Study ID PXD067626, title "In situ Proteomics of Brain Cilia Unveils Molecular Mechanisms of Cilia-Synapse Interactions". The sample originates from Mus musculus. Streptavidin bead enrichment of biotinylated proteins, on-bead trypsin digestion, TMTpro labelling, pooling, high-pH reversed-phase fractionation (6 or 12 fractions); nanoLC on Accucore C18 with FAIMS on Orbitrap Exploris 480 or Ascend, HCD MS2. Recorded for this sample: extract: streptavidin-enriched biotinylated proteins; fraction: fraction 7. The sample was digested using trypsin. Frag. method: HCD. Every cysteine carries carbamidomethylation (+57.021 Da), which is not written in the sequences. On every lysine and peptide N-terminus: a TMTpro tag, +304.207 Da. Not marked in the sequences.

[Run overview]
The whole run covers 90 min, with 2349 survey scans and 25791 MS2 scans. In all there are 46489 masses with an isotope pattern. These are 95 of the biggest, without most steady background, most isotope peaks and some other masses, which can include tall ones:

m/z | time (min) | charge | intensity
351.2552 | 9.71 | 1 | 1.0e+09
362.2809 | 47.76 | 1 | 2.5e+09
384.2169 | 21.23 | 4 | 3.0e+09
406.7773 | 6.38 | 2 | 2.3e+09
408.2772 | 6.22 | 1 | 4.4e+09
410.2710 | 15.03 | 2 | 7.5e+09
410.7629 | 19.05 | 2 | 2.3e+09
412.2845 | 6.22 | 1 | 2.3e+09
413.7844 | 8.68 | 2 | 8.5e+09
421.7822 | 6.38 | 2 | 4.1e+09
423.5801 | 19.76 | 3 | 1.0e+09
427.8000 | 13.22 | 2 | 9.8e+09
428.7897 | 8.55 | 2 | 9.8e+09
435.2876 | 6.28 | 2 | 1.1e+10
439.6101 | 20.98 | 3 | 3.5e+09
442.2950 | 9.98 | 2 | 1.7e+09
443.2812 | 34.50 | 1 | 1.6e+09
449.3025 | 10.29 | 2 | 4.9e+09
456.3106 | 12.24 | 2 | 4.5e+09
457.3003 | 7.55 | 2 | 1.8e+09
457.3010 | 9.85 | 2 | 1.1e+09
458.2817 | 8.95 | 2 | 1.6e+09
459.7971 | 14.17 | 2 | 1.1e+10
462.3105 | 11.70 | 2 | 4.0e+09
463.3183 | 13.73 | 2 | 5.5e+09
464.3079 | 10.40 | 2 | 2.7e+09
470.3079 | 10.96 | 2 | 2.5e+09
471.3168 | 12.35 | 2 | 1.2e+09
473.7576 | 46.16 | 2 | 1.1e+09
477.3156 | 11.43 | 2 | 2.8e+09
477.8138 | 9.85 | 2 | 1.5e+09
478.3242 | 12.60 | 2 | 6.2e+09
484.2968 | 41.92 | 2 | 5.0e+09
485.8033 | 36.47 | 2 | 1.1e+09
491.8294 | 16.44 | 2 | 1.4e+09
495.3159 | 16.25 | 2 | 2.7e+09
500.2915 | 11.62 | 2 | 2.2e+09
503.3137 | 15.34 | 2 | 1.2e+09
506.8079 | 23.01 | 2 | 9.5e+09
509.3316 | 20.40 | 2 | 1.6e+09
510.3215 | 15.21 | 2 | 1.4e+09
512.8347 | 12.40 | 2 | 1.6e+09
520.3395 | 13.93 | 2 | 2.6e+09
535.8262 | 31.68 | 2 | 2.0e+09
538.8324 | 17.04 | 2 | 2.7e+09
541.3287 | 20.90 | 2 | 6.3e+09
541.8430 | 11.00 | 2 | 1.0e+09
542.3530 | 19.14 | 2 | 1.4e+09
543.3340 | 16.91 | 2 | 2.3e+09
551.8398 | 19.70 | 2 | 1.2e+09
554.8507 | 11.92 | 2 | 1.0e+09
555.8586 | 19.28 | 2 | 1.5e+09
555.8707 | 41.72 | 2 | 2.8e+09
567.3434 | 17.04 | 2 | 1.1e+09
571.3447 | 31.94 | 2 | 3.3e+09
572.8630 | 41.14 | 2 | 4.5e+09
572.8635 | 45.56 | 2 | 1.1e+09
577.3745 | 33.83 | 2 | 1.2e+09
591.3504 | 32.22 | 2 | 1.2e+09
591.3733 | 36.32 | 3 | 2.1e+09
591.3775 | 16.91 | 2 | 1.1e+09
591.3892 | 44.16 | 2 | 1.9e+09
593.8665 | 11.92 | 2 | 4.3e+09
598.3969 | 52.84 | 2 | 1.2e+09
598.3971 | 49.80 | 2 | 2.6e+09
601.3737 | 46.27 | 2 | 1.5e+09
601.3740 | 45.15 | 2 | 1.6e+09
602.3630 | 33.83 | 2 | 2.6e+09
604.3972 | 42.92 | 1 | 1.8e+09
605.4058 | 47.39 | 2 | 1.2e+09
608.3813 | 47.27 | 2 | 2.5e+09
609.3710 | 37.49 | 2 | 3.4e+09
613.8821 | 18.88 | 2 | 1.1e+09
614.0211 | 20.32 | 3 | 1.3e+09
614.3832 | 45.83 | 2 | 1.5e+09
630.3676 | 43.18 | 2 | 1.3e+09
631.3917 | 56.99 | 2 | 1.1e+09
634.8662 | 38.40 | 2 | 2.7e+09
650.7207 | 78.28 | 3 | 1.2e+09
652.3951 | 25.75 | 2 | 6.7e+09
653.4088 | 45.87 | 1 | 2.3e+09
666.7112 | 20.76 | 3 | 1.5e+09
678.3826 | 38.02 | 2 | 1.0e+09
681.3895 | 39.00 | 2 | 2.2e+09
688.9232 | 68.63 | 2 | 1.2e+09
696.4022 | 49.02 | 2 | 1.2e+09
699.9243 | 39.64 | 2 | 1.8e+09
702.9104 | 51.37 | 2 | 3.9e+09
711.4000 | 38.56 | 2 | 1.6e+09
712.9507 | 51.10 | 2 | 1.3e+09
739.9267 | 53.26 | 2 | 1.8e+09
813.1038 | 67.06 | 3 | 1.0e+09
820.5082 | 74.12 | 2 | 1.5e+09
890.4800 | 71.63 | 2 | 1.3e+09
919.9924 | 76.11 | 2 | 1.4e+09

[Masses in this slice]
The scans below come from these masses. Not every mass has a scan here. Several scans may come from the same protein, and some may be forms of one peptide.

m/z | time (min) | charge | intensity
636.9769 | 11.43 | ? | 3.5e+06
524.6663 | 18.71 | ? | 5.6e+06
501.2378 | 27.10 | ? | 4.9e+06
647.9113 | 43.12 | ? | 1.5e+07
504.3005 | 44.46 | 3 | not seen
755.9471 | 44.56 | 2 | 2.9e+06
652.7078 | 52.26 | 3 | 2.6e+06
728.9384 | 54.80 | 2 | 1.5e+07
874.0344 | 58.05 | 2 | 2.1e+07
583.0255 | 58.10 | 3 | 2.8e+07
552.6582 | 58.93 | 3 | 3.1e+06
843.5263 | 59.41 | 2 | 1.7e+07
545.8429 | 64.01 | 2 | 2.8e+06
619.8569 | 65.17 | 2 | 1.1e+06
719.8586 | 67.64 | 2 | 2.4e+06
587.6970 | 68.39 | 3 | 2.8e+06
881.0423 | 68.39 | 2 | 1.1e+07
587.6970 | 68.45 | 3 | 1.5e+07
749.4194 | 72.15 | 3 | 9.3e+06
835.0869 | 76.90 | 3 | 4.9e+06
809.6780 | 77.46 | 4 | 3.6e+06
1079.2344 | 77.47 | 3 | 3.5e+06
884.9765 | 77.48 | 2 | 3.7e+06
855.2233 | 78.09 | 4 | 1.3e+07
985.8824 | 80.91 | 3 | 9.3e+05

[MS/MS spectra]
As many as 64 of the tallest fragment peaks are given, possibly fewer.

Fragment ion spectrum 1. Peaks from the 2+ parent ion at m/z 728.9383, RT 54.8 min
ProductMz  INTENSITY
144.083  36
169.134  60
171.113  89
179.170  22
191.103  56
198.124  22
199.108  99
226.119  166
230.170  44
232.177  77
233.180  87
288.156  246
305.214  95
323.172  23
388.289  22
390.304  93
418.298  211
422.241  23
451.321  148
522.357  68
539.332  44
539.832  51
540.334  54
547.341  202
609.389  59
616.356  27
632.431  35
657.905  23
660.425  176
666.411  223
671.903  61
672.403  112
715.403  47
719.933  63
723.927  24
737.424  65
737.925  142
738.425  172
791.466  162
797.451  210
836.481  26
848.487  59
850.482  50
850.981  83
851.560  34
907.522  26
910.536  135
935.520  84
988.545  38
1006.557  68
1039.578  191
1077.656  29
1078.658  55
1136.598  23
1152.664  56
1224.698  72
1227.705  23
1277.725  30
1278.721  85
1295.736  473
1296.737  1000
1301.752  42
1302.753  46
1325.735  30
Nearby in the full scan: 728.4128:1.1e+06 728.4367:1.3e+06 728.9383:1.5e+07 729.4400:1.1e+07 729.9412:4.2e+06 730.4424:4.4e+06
Suggested sequence: IEIMGSAK
Confidence in the match: 0.99
Protein: Ryanodine receptor 2 (Ryr2, E9Q401)
Interpreted peaks: [(451.32, "y1 +K"), (522.36, "y2 +A"), (609.39, "y3 +S"), (666.41, "y4 +G"), (797.45, "y5 +M"), (910.54, "y6 +I"), (1039.58, "y7 +E"), (418.30, "b1 +I"), (547.34, "b2 +E"), (660.43, "b3 +I"), (791.47, "b4 +M"), (848.49, "b5 +G"), (935.52, "b6 +S"), (1006.56, "b7 +A"), (988.55, "b7-H2O"), (390.30, "a1"), (632.43, "a3"), (907.52, "a6"), (719.93, "p-H2O++"), (305.21, "tag ion")]

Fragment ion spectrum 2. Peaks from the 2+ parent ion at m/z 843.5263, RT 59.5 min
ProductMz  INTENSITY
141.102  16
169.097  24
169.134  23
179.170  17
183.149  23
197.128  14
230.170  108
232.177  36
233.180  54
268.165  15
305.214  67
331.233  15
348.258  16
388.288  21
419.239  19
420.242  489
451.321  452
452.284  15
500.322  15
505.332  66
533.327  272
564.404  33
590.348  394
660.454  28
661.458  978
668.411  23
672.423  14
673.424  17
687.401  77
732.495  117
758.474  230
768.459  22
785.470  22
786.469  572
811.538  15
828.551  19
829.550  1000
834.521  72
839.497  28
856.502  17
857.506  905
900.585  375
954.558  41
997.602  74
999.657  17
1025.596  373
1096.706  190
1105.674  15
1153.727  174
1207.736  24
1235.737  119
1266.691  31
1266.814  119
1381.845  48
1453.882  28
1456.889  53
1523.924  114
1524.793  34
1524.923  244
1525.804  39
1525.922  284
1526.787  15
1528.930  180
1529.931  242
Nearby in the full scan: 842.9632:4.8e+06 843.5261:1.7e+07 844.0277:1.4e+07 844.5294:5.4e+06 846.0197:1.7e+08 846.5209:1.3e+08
Suggested sequence: DLGPVAPAPIK
Confidence in the match: 0.99
Protein: Microtubule-associated protein 6 (Map6, Q7TSJ2)
Interpreted peaks: [(451.32, "y1 +K"), (564.40, "y2 +I"), (661.46, "y3 +P"), (732.50, "y4 +A"), (829.55, "y5 +P"), (900.59, "y6 +A"), (999.66, "y7 +V"), (1096.71, "y8 +P"), (1153.73, "y9 +G"), (1266.81, "y10 +L"), (420.24, "b1 +D"), (533.33, "b2 +L"), (590.35, "b3 +G"), (687.40, "b4 +P"), (786.47, "b5 +V"), (857.51, "b6 +A"), (954.56, "b7 +P"), (1025.60, "b8 +A"), (1235.74, "b10 +PI"), (768.46, "b5-H2O"), (839.50, "b6-H2O"), (505.33, "a2"), (758.47, "a5"), (997.60, "a8"), (1207.74, "a10"), (834.52, "p-H2O++"), (141.10, "internal AP-CO"), (169.10, "internal AP"), (169.13, "internal PV-CO"), (197.13, "internal PV"), (268.17, "internal LGP"), (305.21, "tag ion")]

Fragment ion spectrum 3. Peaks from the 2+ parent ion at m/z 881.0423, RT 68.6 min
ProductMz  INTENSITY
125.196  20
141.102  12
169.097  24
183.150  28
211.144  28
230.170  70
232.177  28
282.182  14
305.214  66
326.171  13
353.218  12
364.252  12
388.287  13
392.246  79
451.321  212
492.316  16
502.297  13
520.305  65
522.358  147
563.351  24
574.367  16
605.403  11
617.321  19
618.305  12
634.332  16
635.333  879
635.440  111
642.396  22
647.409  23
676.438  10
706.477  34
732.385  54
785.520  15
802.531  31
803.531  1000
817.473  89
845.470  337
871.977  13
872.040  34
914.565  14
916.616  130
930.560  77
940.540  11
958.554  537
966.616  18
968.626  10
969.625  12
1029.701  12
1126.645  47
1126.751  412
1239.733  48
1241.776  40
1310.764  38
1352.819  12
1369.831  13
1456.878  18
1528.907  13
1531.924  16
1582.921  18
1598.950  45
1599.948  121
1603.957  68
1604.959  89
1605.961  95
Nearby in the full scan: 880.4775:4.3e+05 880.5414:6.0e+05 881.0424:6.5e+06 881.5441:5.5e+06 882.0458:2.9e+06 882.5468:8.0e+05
Suggested sequence: SQDPIIPALAK
Confidence in the match: 0.99
Protein: Microtubule-associated protein 6 (Map6, Q7TSJ2)
Interpreted peaks: [(451.32, "y1 +K"), (522.36, "y2 +A"), (635.44, "y3 +L"), (706.48, "y4 +A"), (803.53, "y5 +P"), (916.62, "y6 +I"), (1029.70, "y7 +I"), (1126.75, "y8 +P"), (1241.78, "y9 +D"), (1369.83, "y10 +Q"), (392.25, "b1 +S"), (520.31, "b2 +Q"), (635.33, "b3 +D"), (732.39, "b4 +P"), (845.47, "b5 +I"), (958.55, "b6 +I"), (1126.65, "b8 +PA"), (1239.73, "b9 +L"), (1310.76, "b10 +A"), (1352.82, "y10-NH3"), (502.30, "b2-H2O"), (617.32, "b3-H2O"), (618.31, "b3-NH3"), (940.54, "b6-H2O"), (364.25, "a1"), (817.47, "a5"), (930.56, "a6"), (872.04, "p-H2O++"), (141.10, "internal PA-CO"), (169.10, "internal PA"), (183.15, "internal PI-CO"), (211.14, "internal PI"), (282.18, "internal IPA"), (326.17, "internal DPI"), (353.22, "internal PALA"), (492.32, "internal PIIPA"), (605.40, "internal PIIPAL"), (305.21, "tag ion")]

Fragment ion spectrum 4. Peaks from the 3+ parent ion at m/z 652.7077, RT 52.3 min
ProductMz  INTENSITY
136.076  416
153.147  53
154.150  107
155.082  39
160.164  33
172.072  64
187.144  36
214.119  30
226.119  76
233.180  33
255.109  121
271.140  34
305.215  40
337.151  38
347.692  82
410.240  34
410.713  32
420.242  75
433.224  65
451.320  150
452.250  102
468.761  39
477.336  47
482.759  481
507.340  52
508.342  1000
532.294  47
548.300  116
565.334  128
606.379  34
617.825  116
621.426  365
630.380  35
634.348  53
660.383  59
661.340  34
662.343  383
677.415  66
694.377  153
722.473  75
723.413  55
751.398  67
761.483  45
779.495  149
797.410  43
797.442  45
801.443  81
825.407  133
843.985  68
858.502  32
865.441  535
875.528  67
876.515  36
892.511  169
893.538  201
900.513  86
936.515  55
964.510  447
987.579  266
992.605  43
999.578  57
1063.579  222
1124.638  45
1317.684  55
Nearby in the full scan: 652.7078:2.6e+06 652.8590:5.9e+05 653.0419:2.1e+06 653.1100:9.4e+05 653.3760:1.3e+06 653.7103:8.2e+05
Suggested sequence: M[Oxidation]LEGNVVNGTIGK
Confidence in the match: 0.99
Protein: Ryanodine receptor 2 (Ryr2, E9Q401)
Interpreted peaks: [(451.32, "y1 +K"), (508.34, "y2 +G"), (621.43, "y3 +I"), (722.47, "y4 +T"), (779.50, "y5 +G"), (893.54, "y6 +N"), (992.61, "y7 +V"), (452.25, "b1 +M[Oxidation]"), (565.33, "b2 +L"), (694.38, "b3 +E"), (751.40, "b4 +G"), (865.44, "b5 +N"), (964.51, "b6 +V"), (1063.58, "b7 +V"), (761.48, "y5-H2O"), (875.53, "y6-H2O"), (876.52, "y6-NH3"), (630.38, "b3-CH4SO"), (801.44, "b5-CH4SO"), (900.51, "b6-CH4SO"), (999.58, "b7-CH4SO"), (1317.68, "b10-H2O"), (936.52, "a6"), (172.07, "internal GN"), (214.12, "internal NV"), (271.14, "internal GNV"), (305.22, "tag ion")]

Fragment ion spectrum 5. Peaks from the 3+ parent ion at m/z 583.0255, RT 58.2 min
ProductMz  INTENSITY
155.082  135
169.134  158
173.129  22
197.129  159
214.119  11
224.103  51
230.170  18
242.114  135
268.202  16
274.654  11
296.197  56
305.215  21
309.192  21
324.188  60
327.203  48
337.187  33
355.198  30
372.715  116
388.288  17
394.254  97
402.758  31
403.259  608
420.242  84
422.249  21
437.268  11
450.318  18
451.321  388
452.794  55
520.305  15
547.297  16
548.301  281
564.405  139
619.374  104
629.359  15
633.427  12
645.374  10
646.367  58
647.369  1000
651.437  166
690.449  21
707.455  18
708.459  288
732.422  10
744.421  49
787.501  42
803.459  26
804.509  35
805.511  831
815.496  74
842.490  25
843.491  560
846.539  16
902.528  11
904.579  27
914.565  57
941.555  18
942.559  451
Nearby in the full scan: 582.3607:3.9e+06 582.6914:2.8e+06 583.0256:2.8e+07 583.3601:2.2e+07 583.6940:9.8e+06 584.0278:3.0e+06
Suggested sequence: DQVPVVPGSLK
Confidence in the match: 0.99
Protein: Microtubule-associated protein 6 (Map6, Q7TSJ2)
Interpreted peaks: [(451.32, "y1 +K"), (564.41, "y2 +L"), (651.44, "y3 +S"), (708.46, "y4 +G"), (805.51, "y5 +P"), (403.26, "y5++"), (904.58, "y6 +V"), (452.79, "y6++"), (420.24, "b1 +D"), (548.30, "b2 +Q"), (647.37, "b3 +V"), (744.42, "b4 +P"), (843.49, "b5 +V"), (942.56, "b6 +V"), (633.43, "y3-H2O"), (690.45, "y4-H2O"), (787.50, "y5-H2O"), (394.25, "y5-H2O++"), (629.36, "b3-H2O"), (520.31, "a2"), (619.37, "a3"), (815.50, "a5"), (914.57, "a6"), (155.08, "internal PG"), (169.13, "internal VP-CO"), (197.13, "internal VP"), (224.10, "internal PGS-H2O"), (242.11, "internal PGS"), (296.20, "internal VPV"), (355.20, "internal PGSL"), (305.22, "tag ion")]

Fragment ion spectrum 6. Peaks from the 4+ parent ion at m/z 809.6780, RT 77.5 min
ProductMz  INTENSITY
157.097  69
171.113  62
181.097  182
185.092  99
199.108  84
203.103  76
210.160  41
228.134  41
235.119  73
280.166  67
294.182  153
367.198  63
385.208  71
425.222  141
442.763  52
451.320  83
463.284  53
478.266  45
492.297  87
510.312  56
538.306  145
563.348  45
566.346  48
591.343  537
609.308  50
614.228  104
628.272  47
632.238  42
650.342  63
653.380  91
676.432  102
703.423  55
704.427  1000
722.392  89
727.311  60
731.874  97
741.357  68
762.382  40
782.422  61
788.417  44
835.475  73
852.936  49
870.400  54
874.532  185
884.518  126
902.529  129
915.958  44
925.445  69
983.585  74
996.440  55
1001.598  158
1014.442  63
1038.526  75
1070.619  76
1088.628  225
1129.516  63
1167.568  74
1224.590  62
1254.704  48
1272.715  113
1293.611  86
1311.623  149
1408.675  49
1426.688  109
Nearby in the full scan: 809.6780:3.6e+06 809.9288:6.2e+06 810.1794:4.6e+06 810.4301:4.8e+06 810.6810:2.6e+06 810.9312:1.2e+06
Suggested sequence: GTQLPTVSPSPPVMIPTVPHTEYIEGSP
Confidence in the match: 0.90
Protein: Microtubule-associated protein 6 (Map6, Q7TSJ2)
Interpreted peaks: [(203.10, "y2 +SP"), (1129.52, "y10"), (1426.69, "y13 +PTV"), (463.28, "b2 +GT"), (591.34, "b3 +Q"), (704.43, "b4 +L"), (902.53, "b6 +PT"), (1001.60, "b7 +V"), (1088.63, "b8 +S"), (1272.72, "b10 +PS"), (185.09, "y2-H2O"), (1311.62, "y12-H2O"), (1408.68, "y13-H2O"), (884.52, "b6-H2O"), (983.59, "b7-H2O"), (1070.62, "b8-H2O"), (1254.70, "b10-H2O"), (563.35, "a3"), (676.43, "a4"), (874.53, "a6"), (171.11, "internal PT-CO"), (181.10, "internal PT-H2O"), (199.11, "internal PT"), (235.12, "internal PH"), (294.18, "internal PPV"), (385.21, "internal PTVS"), (425.22, "internal PPVM"), (478.27, "internal PSPPV"), (538.31, "internal PPVMI"), (609.31, "internal PSPPVM"), (628.27, "internal PHTEY"), (741.36, "internal PHTEYI")]

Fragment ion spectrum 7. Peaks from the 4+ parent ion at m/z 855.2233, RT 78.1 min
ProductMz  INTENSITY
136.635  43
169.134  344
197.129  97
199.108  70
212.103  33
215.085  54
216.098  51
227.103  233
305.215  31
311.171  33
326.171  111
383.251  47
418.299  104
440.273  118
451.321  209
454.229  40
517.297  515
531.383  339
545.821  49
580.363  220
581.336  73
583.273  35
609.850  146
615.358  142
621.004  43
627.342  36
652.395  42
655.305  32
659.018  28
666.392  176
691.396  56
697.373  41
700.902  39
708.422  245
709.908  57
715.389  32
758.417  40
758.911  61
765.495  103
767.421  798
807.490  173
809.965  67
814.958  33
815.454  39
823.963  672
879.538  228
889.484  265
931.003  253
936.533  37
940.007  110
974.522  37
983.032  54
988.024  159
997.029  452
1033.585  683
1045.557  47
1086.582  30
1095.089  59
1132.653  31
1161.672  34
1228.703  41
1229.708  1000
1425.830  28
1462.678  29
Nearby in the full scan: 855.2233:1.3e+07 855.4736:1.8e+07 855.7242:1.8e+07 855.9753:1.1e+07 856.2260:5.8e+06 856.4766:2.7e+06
Suggested sequence: LIPHNPNAGLSDLMTNPVPVPEVQEK
Confidence in the match: 0.99
Protein: Ryanodine receptor 2 (Ryr2, E9Q401)
Interpreted peaks: [(451.32, "y1 +K"), (580.36, "y2 +E"), (708.42, "y3 +Q"), (807.49, "y4 +V"), (936.53, "y5 +E"), (1033.59, "y6 +P"), (517.30, "y6++"), (1132.65, "y7 +V"), (1229.71, "y8 +P"), (615.36, "y8++"), (1425.83, "y10 +PV"), (418.30, "b1 +L"), (531.38, "b2 +I"), (765.50, "b4 +PH"), (383.25, "b4++"), (879.54, "b5 +N"), (440.27, "b5++"), (545.82, "b7++ +PN"), (1161.67, "b8 +A"), (581.34, "b8++"), (609.85, "b9++ +G"), (666.39, "b10++ +L"), (709.91, "b11++ +S"), (767.42, "b12++ +D"), (823.96, "b13++ +L"), (889.48, "b14++ +M"), (940.01, "b15++ +T"), (997.03, "b16++ +N"), (1045.56, "b17++ +P"), (1095.09, "b18++ +V"), (691.40, "y3-NH3"), (700.90, "b11-H2O++"), (758.42, "b12-H2O++"), (758.91, "b12-NH3++"), (814.96, "b13-H2O++"), (815.45, "b13-NH3++"), (931.00, "b15-H2O++"), (988.02, "b16-H2O++"), (1086.58, "b18-NH3++"), (169.13, "internal PV-CO"), (197.13, "internal PV"), (199.11, "internal PE-CO"), (212.10, "internal NP"), (216.10, "internal TN"), (227.10, "internal PE"), (311.17, "internal NPV"), (326.17, "internal VPE"), (454.23, "internal PEVQ"), (583.27, "internal PEVQE"), (305.22, "tag ion")]

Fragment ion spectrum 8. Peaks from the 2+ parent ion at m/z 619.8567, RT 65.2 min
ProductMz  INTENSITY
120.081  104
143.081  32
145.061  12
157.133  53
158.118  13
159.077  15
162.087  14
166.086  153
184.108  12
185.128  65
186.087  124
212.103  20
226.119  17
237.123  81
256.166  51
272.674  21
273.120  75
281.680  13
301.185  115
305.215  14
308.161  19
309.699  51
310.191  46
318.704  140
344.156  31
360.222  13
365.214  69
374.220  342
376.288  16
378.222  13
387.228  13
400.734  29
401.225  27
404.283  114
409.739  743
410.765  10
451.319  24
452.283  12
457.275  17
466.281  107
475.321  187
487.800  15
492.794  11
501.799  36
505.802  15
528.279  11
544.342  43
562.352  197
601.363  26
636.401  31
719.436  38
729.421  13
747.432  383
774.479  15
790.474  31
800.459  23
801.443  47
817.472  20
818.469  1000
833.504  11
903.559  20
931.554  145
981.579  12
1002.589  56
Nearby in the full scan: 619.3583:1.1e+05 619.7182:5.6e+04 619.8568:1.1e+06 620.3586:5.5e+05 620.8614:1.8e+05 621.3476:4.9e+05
Suggested sequence: VASGQALAAF
Confidence in the match: 0.99
Protein: Very long-chain specific acyl-CoA dehydrogenase, mitochondrial (Acadvl, P50544)
Interpreted peaks: [(166.09, "y1 +F"), (237.12, "y2 +A"), (308.16, "y3 +A"), (404.28, "b1 +V"), (475.32, "b2 +A"), (562.35, "b3 +S"), (747.43, "b5 +GQ"), (818.47, "b6 +A"), (931.55, "b7 +L"), (1002.59, "b8 +A"), (544.34, "b3-H2O"), (601.36, "b4-H2O"), (729.42, "b5-H2O"), (800.46, "b6-H2O"), (801.44, "b6-NH3"), (376.29, "a1"), (719.44, "a5"), (790.47, "a6"), (903.56, "a7"), (143.08, "internal AA"), (145.06, "internal SG"), (157.13, "internal AL-CO"), (159.08, "internal AS"), (185.13, "internal AL"), (186.09, "internal GQ"), (256.17, "internal ALA"), (273.12, "internal SGQ"), (344.16, "internal ASGQ"), (120.08, "imm. F"), (305.22, "tag ion")]

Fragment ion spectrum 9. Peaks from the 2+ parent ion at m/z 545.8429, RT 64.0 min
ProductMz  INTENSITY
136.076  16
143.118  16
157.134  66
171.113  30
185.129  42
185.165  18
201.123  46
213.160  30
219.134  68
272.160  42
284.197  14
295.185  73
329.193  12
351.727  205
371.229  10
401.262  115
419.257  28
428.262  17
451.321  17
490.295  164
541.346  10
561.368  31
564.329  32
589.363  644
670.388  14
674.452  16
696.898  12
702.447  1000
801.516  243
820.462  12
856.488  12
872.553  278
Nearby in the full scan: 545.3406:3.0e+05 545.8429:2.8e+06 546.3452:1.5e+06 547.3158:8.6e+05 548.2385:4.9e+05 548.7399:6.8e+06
Suggested sequence: NAVIVALS
Confidence in the match: 0.99
Protein: Ubiquitin-conjugating enzyme E2 K (Ube2k, P61087)
Interpreted peaks: [(219.13, "y2 +LS"), (419.26, "b1 +N"), (490.30, "b2 +A"), (589.36, "b3 +V"), (702.45, "b4 +I"), (801.52, "b5 +V"), (872.55, "b6 +A"), (201.12, "y2-H2O"), (272.16, "y3-H2O"), (371.23, "y4-H2O"), (561.37, "a3"), (674.45, "a4"), (143.12, "internal AV-CO"), (157.13, "internal AL-CO"), (171.11, "internal AV"), (185.13, "internal AL"), (185.17, "internal VI-CO"), (213.16, "internal VI"), (284.20, "internal AVI")]

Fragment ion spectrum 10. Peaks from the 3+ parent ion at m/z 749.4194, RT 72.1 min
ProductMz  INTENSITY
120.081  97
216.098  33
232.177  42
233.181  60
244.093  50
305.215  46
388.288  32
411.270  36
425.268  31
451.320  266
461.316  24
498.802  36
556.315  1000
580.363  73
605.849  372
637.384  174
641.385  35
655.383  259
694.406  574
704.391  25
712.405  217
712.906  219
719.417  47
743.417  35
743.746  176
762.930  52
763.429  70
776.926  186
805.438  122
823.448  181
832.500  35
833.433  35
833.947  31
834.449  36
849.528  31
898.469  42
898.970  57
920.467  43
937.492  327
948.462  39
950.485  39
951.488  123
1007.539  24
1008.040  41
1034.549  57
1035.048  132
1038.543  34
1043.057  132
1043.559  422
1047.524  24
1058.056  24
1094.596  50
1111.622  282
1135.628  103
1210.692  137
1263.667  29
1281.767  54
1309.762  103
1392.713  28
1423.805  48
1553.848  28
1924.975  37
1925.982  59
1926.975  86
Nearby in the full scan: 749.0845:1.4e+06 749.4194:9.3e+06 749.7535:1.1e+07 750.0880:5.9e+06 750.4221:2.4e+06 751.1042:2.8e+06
Suggested sequence: RQFIFDVVNEGGEK
Confidence in the match: 0.99
Protein: Ryanodine receptor 2 (Ryr2, E9Q401)
Interpreted peaks: [(451.32, "y1 +K"), (580.36, "y2 +E"), (637.38, "y3 +G"), (694.41, "y4 +G"), (823.45, "y5 +E"), (937.49, "y6 +N"), (1135.63, "y8 +VV"), (461.32, "b1 +R"), (849.53, "b4 +QFI"), (425.27, "b4++"), (498.80, "b5++ +F"), (1111.62, "b6 +D"), (556.32, "b6++"), (1210.69, "b7 +V"), (605.85, "b7++"), (1309.76, "b8 +V"), (655.38, "b8++"), (1423.81, "b9 +N"), (712.41, "b9++"), (776.93, "b10++ +E"), (805.44, "b11++ +G"), (833.95, "b12++ +G"), (898.47, "b13++ +E"), (920.47, "y6-NH3"), (719.42, "b3-NH3"), (832.50, "b4-NH3"), (1094.60, "b6-NH3"), (1281.77, "a8"), (743.42, "p-H2O+++"), (743.75, "p-NH3+++"), (216.10, "internal NE-CO"), (244.09, "internal NE"), (120.08, "imm. F"), (305.22, "tag ion"), (712.91, "b9++ iso1"), (834.45, "b12++ iso1"), (898.97, "b13++ iso1")]

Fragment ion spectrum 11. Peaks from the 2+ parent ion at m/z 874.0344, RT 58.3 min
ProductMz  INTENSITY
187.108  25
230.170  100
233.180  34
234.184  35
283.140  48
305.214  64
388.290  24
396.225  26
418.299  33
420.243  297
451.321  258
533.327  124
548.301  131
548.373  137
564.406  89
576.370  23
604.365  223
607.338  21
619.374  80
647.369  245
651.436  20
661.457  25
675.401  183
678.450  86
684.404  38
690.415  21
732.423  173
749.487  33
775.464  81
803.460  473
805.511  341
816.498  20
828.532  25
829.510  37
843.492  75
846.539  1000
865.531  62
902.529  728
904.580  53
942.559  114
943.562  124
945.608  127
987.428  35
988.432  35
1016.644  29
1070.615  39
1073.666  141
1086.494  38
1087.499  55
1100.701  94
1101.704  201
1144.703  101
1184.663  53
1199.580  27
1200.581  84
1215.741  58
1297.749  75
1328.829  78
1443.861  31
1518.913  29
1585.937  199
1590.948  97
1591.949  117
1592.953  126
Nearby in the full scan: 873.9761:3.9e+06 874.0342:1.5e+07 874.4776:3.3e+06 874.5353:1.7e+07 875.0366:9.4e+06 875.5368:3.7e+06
The same neutral mass as scan 5, in a different charge state and at about the same time. The peaks in common include that scan's b3, b5, b6, y1, y2, y3, y5 and y6.
Suggested sequence: DQVPVVPGSLK
Confidence in the match: 0.99
Protein: Microtubule-associated protein 6 (Map6, Q7TSJ2)
Interpreted peaks: [(451.32, "y1 +K"), (564.41, "y2 +L"), (651.44, "y3 +S"), (805.51, "y5 +PG"), (904.58, "y6 +V"), (1100.70, "y8 +PV"), (420.24, "b1 +D"), (548.30, "b2 +Q"), (647.37, "b3 +V"), (843.49, "b5 +PV"), (942.56, "b6 +V"), (619.37, "a3"), (305.21, "tag ion"), (943.56, "b6 iso1")]

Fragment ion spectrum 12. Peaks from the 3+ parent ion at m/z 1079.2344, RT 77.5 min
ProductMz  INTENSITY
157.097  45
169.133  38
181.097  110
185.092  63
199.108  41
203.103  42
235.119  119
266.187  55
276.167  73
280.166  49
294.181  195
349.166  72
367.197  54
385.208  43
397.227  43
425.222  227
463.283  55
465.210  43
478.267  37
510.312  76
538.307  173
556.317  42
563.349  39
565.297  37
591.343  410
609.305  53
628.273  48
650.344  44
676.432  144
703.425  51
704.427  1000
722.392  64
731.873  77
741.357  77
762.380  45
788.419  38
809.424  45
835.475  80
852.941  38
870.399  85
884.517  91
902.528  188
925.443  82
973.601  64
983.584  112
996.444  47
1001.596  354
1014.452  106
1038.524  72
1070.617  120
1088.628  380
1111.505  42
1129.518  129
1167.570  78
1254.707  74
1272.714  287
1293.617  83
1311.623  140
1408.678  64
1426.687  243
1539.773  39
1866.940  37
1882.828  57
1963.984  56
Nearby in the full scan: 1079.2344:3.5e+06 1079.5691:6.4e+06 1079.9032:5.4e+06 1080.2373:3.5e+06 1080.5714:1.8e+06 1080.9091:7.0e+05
The same neutral mass as scan 6, in a different charge state and at about the same time. Recurring here: that scan's b4, b6, b7, b8, b10, y2, y10 and y13.
Suggested sequence: GTQLPTVSPSPPVMIPTVPHTEYIEGSP
Confidence in the match: 0.90
Protein: Microtubule-associated protein 6 (Map6, Q7TSJ2)
Interpreted peaks: [(203.10, "y2 +SP"), (1129.52, "y10"), (1426.69, "y13 +PTV"), (1539.77, "y14 +I"), (1866.94, "y17 +PVM"), (1963.98, "y18 +P"), (463.28, "b2 +GT"), (591.34, "b3 +Q"), (704.43, "b4 +L"), (902.53, "b6 +PT"), (1001.60, "b7 +V"), (1088.63, "b8 +S"), (1272.71, "b10 +PS"), (185.09, "y2-H2O"), (1014.45, "y9-H2O"), (1111.51, "y10-H2O"), (1311.62, "y12-H2O"), (1408.68, "y13-H2O"), (884.52, "b6-H2O"), (983.58, "b7-H2O"), (1070.62, "b8-H2O"), (1254.71, "b10-H2O"), (563.35, "a3"), (676.43, "a4"), (973.60, "a7"), (181.10, "internal PT-H2O"), (199.11, "internal PT"), (235.12, "internal PH"), (294.18, "internal PPV"), (385.21, "internal PTVS"), (425.22, "internal PPVM"), (465.21, "internal PHTE"), (478.27, "internal PSPPV"), (538.31, "internal PPVMI"), (609.31, "internal PSPPVM"), (628.27, "internal PHTEY"), (741.36, "internal PHTEYI")]

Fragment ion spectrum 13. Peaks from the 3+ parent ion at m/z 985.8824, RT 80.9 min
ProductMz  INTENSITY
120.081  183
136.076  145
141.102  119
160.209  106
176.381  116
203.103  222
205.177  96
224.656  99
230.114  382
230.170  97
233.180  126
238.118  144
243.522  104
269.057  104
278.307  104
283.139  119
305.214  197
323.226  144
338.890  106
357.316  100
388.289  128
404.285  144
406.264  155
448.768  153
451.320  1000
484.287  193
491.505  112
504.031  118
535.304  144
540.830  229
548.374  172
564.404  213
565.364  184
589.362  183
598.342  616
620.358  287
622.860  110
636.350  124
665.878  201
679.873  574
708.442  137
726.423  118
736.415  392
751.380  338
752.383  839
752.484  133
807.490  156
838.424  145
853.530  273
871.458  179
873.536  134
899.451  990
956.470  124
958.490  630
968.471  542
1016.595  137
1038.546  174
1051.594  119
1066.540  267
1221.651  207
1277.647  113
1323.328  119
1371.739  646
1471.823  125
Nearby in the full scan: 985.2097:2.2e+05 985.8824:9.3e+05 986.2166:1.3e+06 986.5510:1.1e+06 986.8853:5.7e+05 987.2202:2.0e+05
Suggested sequence: VGQHLGALDYLLPEEYTSTLK
Confidence in the match: 0.99
Protein: AarF domain-containing protein kinase 1 (Adck1, Q9D0L4)
Interpreted peaks: [(451.32, "y1 +K"), (564.40, "y2 +L"), (752.48, "y4 +ST"), (853.53, "y5 +T"), (1016.60, "y6 +Y"), (1371.74, "y9 +PEE"), (404.29, "b1 +V"), (589.36, "b3 +GQ"), (726.42, "b4 +H"), (448.77, "b6++ +LG"), (484.29, "b7++ +A"), (540.83, "b8++ +L"), (598.34, "b9++ +D"), (679.87, "b10++ +Y"), (1471.82, "b11 +L"), (736.42, "b11++"), (136.08, "imm. Y"), (305.21, "tag ion")]

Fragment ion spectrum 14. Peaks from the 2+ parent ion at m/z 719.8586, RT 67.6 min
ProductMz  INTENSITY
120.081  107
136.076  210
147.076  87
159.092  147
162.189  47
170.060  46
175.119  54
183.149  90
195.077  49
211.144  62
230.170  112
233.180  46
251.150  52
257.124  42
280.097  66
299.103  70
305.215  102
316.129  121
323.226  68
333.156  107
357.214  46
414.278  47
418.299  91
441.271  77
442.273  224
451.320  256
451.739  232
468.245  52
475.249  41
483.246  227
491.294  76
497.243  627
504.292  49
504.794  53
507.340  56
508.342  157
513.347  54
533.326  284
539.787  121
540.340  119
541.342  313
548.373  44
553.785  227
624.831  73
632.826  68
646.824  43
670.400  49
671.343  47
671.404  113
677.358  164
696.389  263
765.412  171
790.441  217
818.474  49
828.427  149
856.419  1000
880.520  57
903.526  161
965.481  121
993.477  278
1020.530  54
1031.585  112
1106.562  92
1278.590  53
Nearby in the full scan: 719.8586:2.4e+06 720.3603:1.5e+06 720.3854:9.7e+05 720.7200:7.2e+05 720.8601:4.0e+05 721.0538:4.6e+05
Suggested sequence: LDYCHLWQ
Confidence in the match: 0.99
Protein: AarF domain-containing protein kinase 1 (Adck1, Q9D0L4)
Interpreted peaks: [(147.08, "y1 +Q"), (333.16, "y2 +W"), (418.30, "b1 +L"), (533.33, "b2 +D"), (696.39, "b3 +Y"), (856.42, "b4 +C"), (993.48, "b5 +H"), (497.24, "b5++"), (1106.56, "b6 +L"), (553.79, "b6++"), (646.82, "b7++ +W"), (316.13, "y2-NH3"), (828.43, "a4"), (965.48, "a5"), (251.15, "internal HL"), (136.08, "imm. Y"), (159.09, "imm. W"), (305.22, "tag ion")]

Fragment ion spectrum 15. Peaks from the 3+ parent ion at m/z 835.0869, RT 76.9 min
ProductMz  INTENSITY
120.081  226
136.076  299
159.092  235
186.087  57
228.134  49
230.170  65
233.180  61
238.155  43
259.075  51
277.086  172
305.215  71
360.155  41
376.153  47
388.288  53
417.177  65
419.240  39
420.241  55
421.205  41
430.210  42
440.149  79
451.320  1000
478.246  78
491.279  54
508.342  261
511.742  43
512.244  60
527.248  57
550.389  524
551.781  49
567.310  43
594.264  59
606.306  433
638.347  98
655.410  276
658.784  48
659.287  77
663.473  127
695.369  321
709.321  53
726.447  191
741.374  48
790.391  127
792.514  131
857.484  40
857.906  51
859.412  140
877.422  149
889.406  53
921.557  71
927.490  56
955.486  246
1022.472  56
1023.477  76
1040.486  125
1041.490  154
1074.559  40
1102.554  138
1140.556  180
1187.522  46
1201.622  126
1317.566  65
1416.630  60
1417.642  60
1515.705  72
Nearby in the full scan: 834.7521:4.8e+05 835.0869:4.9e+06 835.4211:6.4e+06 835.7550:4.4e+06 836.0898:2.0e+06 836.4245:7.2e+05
Suggested sequence: DFAGPYFVSEDNMAFGK
Confidence in the match: 0.99
Protein: Transmembrane protein 222 (Tmem222, Q8BVA2)
Interpreted peaks: [(451.32, "y1 +K"), (508.34, "y2 +G"), (655.41, "y3 +F"), (726.45, "y4 +A"), (857.48, "y5 +M"), (420.24, "b1 +D"), (567.31, "b2 +F"), (638.35, "b3 +A"), (695.37, "b4 +G"), (955.49, "b6 +PY"), (1102.55, "b7 +F"), (1201.62, "b8 +V"), (927.49, "a6"), (1074.56, "a7"), (120.08, "imm. F"), (136.08, "imm. Y"), (305.22, "tag ion")]

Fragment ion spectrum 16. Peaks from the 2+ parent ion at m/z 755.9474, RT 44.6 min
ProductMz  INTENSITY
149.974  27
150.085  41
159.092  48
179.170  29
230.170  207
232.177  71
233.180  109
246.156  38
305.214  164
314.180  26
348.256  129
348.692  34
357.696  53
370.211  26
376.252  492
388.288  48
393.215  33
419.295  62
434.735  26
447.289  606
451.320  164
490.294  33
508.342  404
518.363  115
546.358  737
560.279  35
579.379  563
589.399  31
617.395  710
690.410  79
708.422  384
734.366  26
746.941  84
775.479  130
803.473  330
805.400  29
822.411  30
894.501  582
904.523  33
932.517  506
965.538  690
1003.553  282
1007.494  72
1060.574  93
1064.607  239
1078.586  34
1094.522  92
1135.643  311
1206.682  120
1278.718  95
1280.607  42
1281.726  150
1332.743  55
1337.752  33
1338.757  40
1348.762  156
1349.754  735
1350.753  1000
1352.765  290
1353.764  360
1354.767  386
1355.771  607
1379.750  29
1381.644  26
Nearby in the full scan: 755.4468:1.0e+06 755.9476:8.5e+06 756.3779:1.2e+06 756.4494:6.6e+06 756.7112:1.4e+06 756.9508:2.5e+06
Suggested sequence: AAVAWEAGK
Confidence in the match: 0.90
Interpreted peaks: [(451.32, "y1 +K"), (508.34, "y2 +G"), (579.38, "y3 +A"), (708.42, "y4 +E"), (894.50, "y5 +W"), (965.54, "y6 +A"), (1064.61, "y7 +V"), (1135.64, "y8 +A"), (376.25, "b1 +A"), (447.29, "b2 +A"), (546.36, "b3 +V"), (617.40, "b4 +A"), (803.47, "b5 +W"), (932.52, "b6 +E"), (1003.55, "b7 +A"), (1060.57, "b8 +G"), (690.41, "y4-H2O"), (348.26, "a1"), (419.30, "a2"), (518.36, "a3"), (589.40, "a4"), (775.48, "a5"), (904.52, "a6"), (746.94, "p-H2O++"), (159.09, "imm. W"), (305.21, "tag ion")]

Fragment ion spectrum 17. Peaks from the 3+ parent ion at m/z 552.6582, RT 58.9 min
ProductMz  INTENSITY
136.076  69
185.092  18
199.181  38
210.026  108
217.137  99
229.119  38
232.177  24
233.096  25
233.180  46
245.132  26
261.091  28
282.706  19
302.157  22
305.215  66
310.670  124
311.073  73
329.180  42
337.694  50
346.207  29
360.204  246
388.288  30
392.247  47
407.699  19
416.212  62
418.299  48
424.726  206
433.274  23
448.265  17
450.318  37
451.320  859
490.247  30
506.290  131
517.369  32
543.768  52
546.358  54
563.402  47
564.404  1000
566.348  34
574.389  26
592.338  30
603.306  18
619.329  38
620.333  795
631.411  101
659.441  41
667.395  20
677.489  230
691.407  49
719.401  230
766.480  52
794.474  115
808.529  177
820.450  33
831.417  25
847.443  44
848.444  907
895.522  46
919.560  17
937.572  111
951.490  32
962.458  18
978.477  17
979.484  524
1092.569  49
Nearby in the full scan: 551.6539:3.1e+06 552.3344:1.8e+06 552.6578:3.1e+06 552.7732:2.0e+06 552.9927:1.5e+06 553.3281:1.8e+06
Suggested sequence: SNNVEMILK
Confidence in the match: 0.99
Protein: Ryanodine receptor 2 (Ryr2, E9Q401)
Interpreted peaks: [(451.32, "y1 +K"), (564.40, "y2 +L"), (282.71, "y2++"), (677.49, "y3 +I"), (808.53, "y4 +M"), (937.57, "y5 +E"), (392.25, "b1 +S"), (506.29, "b2 +N"), (620.33, "b3 +N"), (719.40, "b4 +V"), (848.44, "b5 +E"), (979.48, "b6 +M"), (1092.57, "b7 +I"), (919.56, "y5-H2O"), (603.31, "b3-NH3"), (831.42, "b5-NH3"), (962.46, "b6-NH3"), (592.34, "a3"), (691.41, "a4"), (820.45, "a5"), (951.49, "a6"), (217.14, "internal MI-CO"), (229.12, "internal VE"), (233.10, "internal EM-CO"), (245.13, "internal MI"), (261.09, "internal EM"), (305.22, "tag ion")]

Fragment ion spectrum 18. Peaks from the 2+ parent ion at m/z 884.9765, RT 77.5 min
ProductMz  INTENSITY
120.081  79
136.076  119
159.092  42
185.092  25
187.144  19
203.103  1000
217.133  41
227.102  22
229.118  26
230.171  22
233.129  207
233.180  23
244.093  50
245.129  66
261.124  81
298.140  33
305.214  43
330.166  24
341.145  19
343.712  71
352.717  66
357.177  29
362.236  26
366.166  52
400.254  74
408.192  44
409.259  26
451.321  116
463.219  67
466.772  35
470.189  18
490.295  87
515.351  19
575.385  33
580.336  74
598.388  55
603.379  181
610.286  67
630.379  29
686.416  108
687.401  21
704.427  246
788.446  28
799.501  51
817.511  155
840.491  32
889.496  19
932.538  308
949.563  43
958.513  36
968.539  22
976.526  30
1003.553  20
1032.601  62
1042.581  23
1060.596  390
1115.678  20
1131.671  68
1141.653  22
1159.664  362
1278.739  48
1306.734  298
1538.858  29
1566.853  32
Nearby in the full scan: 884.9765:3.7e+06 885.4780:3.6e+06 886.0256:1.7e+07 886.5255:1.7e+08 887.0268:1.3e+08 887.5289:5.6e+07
Suggested sequence: GQLTIDQVFPYPS
Confidence in the match: 0.99
Protein: Very long-chain specific acyl-CoA dehydrogenase, mitochondrial (Acadvl, P50544)
Interpreted peaks: [(203.10, "y2 +PS"), (366.17, "y3 +Y"), (463.22, "y4 +P"), (610.29, "y5 +F"), (362.24, "b1 +G"), (490.30, "b2 +Q"), (603.38, "b3 +L"), (704.43, "b4 +T"), (817.51, "b5 +I"), (932.54, "b6 +D"), (1060.60, "b7 +Q"), (1159.66, "b8 +V"), (1306.73, "b9 +F"), (1566.85, "b11 +PY"), (185.09, "y2-H2O"), (686.42, "b4-H2O"), (687.40, "b4-NH3"), (799.50, "b5-H2O"), (1042.58, "b7-H2O"), (1141.65, "b8-H2O"), (575.39, "a3"), (1032.60, "a7"), (1131.67, "a8"), (1278.74, "a9"), (1538.86, "a11"), (217.13, "internal FP-CO"), (229.12, "internal ID"), (233.13, "internal PY-CO"), (244.09, "internal DQ"), (245.13, "internal FP"), (261.12, "internal PY"), (330.17, "internal TID"), (357.18, "internal IDQ"), (408.19, "internal FPY"), (120.08, "imm. F"), (136.08, "imm. Y"), (305.21, "tag ion")]

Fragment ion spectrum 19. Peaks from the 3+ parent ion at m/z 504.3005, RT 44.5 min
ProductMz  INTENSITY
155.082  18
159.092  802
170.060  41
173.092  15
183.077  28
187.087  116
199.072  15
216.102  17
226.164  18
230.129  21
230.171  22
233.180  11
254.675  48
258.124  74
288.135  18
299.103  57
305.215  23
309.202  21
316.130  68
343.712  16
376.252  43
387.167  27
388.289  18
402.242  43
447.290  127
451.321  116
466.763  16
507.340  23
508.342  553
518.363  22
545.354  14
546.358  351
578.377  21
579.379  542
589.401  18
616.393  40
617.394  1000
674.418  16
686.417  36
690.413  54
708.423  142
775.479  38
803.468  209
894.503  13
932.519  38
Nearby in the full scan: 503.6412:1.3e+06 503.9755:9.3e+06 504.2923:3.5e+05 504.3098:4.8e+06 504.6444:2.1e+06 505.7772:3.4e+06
Same neutral mass as scan 16, at another charge and at about the same time. Recurring here: that scan's b4, b5, b6, y1, y2, y3, y4 and y5.
Suggested sequence: AAVAWEAGK
Confidence in the match: 0.90
Interpreted peaks: [(451.32, "y1 +K"), (226.16, "y1++"), (508.34, "y2 +G"), (254.68, "y2++"), (579.38, "y3 +A"), (708.42, "y4 +E"), (894.50, "y5 +W"), (376.25, "b1 +A"), (447.29, "b2 +A"), (546.36, "b3 +V"), (617.39, "b4 +A"), (803.47, "b5 +W"), (932.52, "b6 +E"), (690.41, "y4-H2O"), (518.36, "a3"), (589.40, "a4"), (775.48, "a5"), (230.13, "internal AW-CO"), (258.12, "internal AW"), (288.14, "internal WE-CO"), (316.13, "internal WE"), (387.17, "internal AWE"), (159.09, "imm. W"), (305.22, "tag ion")]

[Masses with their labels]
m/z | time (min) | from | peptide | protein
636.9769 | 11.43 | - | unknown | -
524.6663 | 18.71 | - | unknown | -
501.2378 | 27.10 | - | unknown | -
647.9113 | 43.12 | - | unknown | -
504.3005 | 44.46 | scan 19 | AAVAWEAGK | -
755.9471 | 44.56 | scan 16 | AAVAWEAGK | -
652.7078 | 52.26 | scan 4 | M[Oxidation]LEGNVVNGTIGK | Ryr2
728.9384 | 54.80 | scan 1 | IEIMGSAK | Ryr2
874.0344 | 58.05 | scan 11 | DQVPVVPGSLK | Map6
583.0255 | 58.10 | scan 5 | DQVPVVPGSLK | Map6
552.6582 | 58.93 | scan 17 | SNNVEMILK | Ryr2
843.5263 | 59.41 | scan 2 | DLGPVAPAPIK | Map6
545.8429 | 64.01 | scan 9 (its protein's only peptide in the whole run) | NAVIVALS | Ube2k (rests on one peptide)
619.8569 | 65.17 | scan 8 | VASGQALAAF | Acadvl
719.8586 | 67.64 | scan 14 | LDYCHLWQ | Adck1
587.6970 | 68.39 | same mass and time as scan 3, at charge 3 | SQDPIIPALAK | Map6
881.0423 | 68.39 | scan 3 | SQDPIIPALAK | Map6
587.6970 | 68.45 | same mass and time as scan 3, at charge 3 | SQDPIIPALAK | Map6
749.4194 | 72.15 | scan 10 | RQFIFDVVNEGGEK | Ryr2
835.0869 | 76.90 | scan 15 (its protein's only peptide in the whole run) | DFAGPYFVSEDNMAFGK | Tmem222 (rests on one peptide)
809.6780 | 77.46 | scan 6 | GTQLPTVSPSPPVMIPTVPHTEYIEGSP | Map6
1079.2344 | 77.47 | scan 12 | GTQLPTVSPSPPVMIPTVPHTEYIEGSP | Map6
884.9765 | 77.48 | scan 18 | GQLTIDQVFPYPS | Acadvl
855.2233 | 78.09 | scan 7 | LIPHNPNAGLSDLMTNPVPVPEVQEK | Ryr2
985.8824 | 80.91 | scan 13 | VGQHLGALDYLLPEEYTSTLK | Adck1

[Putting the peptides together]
- Scans 1, 4, 7, 10 and 17: 5 peptides of Ryanodine receptor 2 (Ryr2, E9Q401). These scans cover residues 3984-3996, 4006-4014, 4135-4142, 4169-4182 and 4392-4417 of its 4966 residues.
- Scans 2, 3, 5, 6, 11 and 12: 4 peptides of Microtubule-associated protein 6 (Map6, Q7TSJ2). These scans cover residues 619-629, 652-662, 808-818 and 879-906 of its 906 residues.
- Scans 8 and 18: 2 peptides of Very long-chain specific acyl-CoA dehydrogenase, mitochondrial (Acadvl, P50544). These scans cover residues 81-93 and 206-215 of its 656 residues.
- Scans 13 and 14: 2 peptides of AarF domain-containing protein kinase 1 (Adck1, Q9D0L4). These scans cover residues 96-116 and 344-351 of its 525 residues.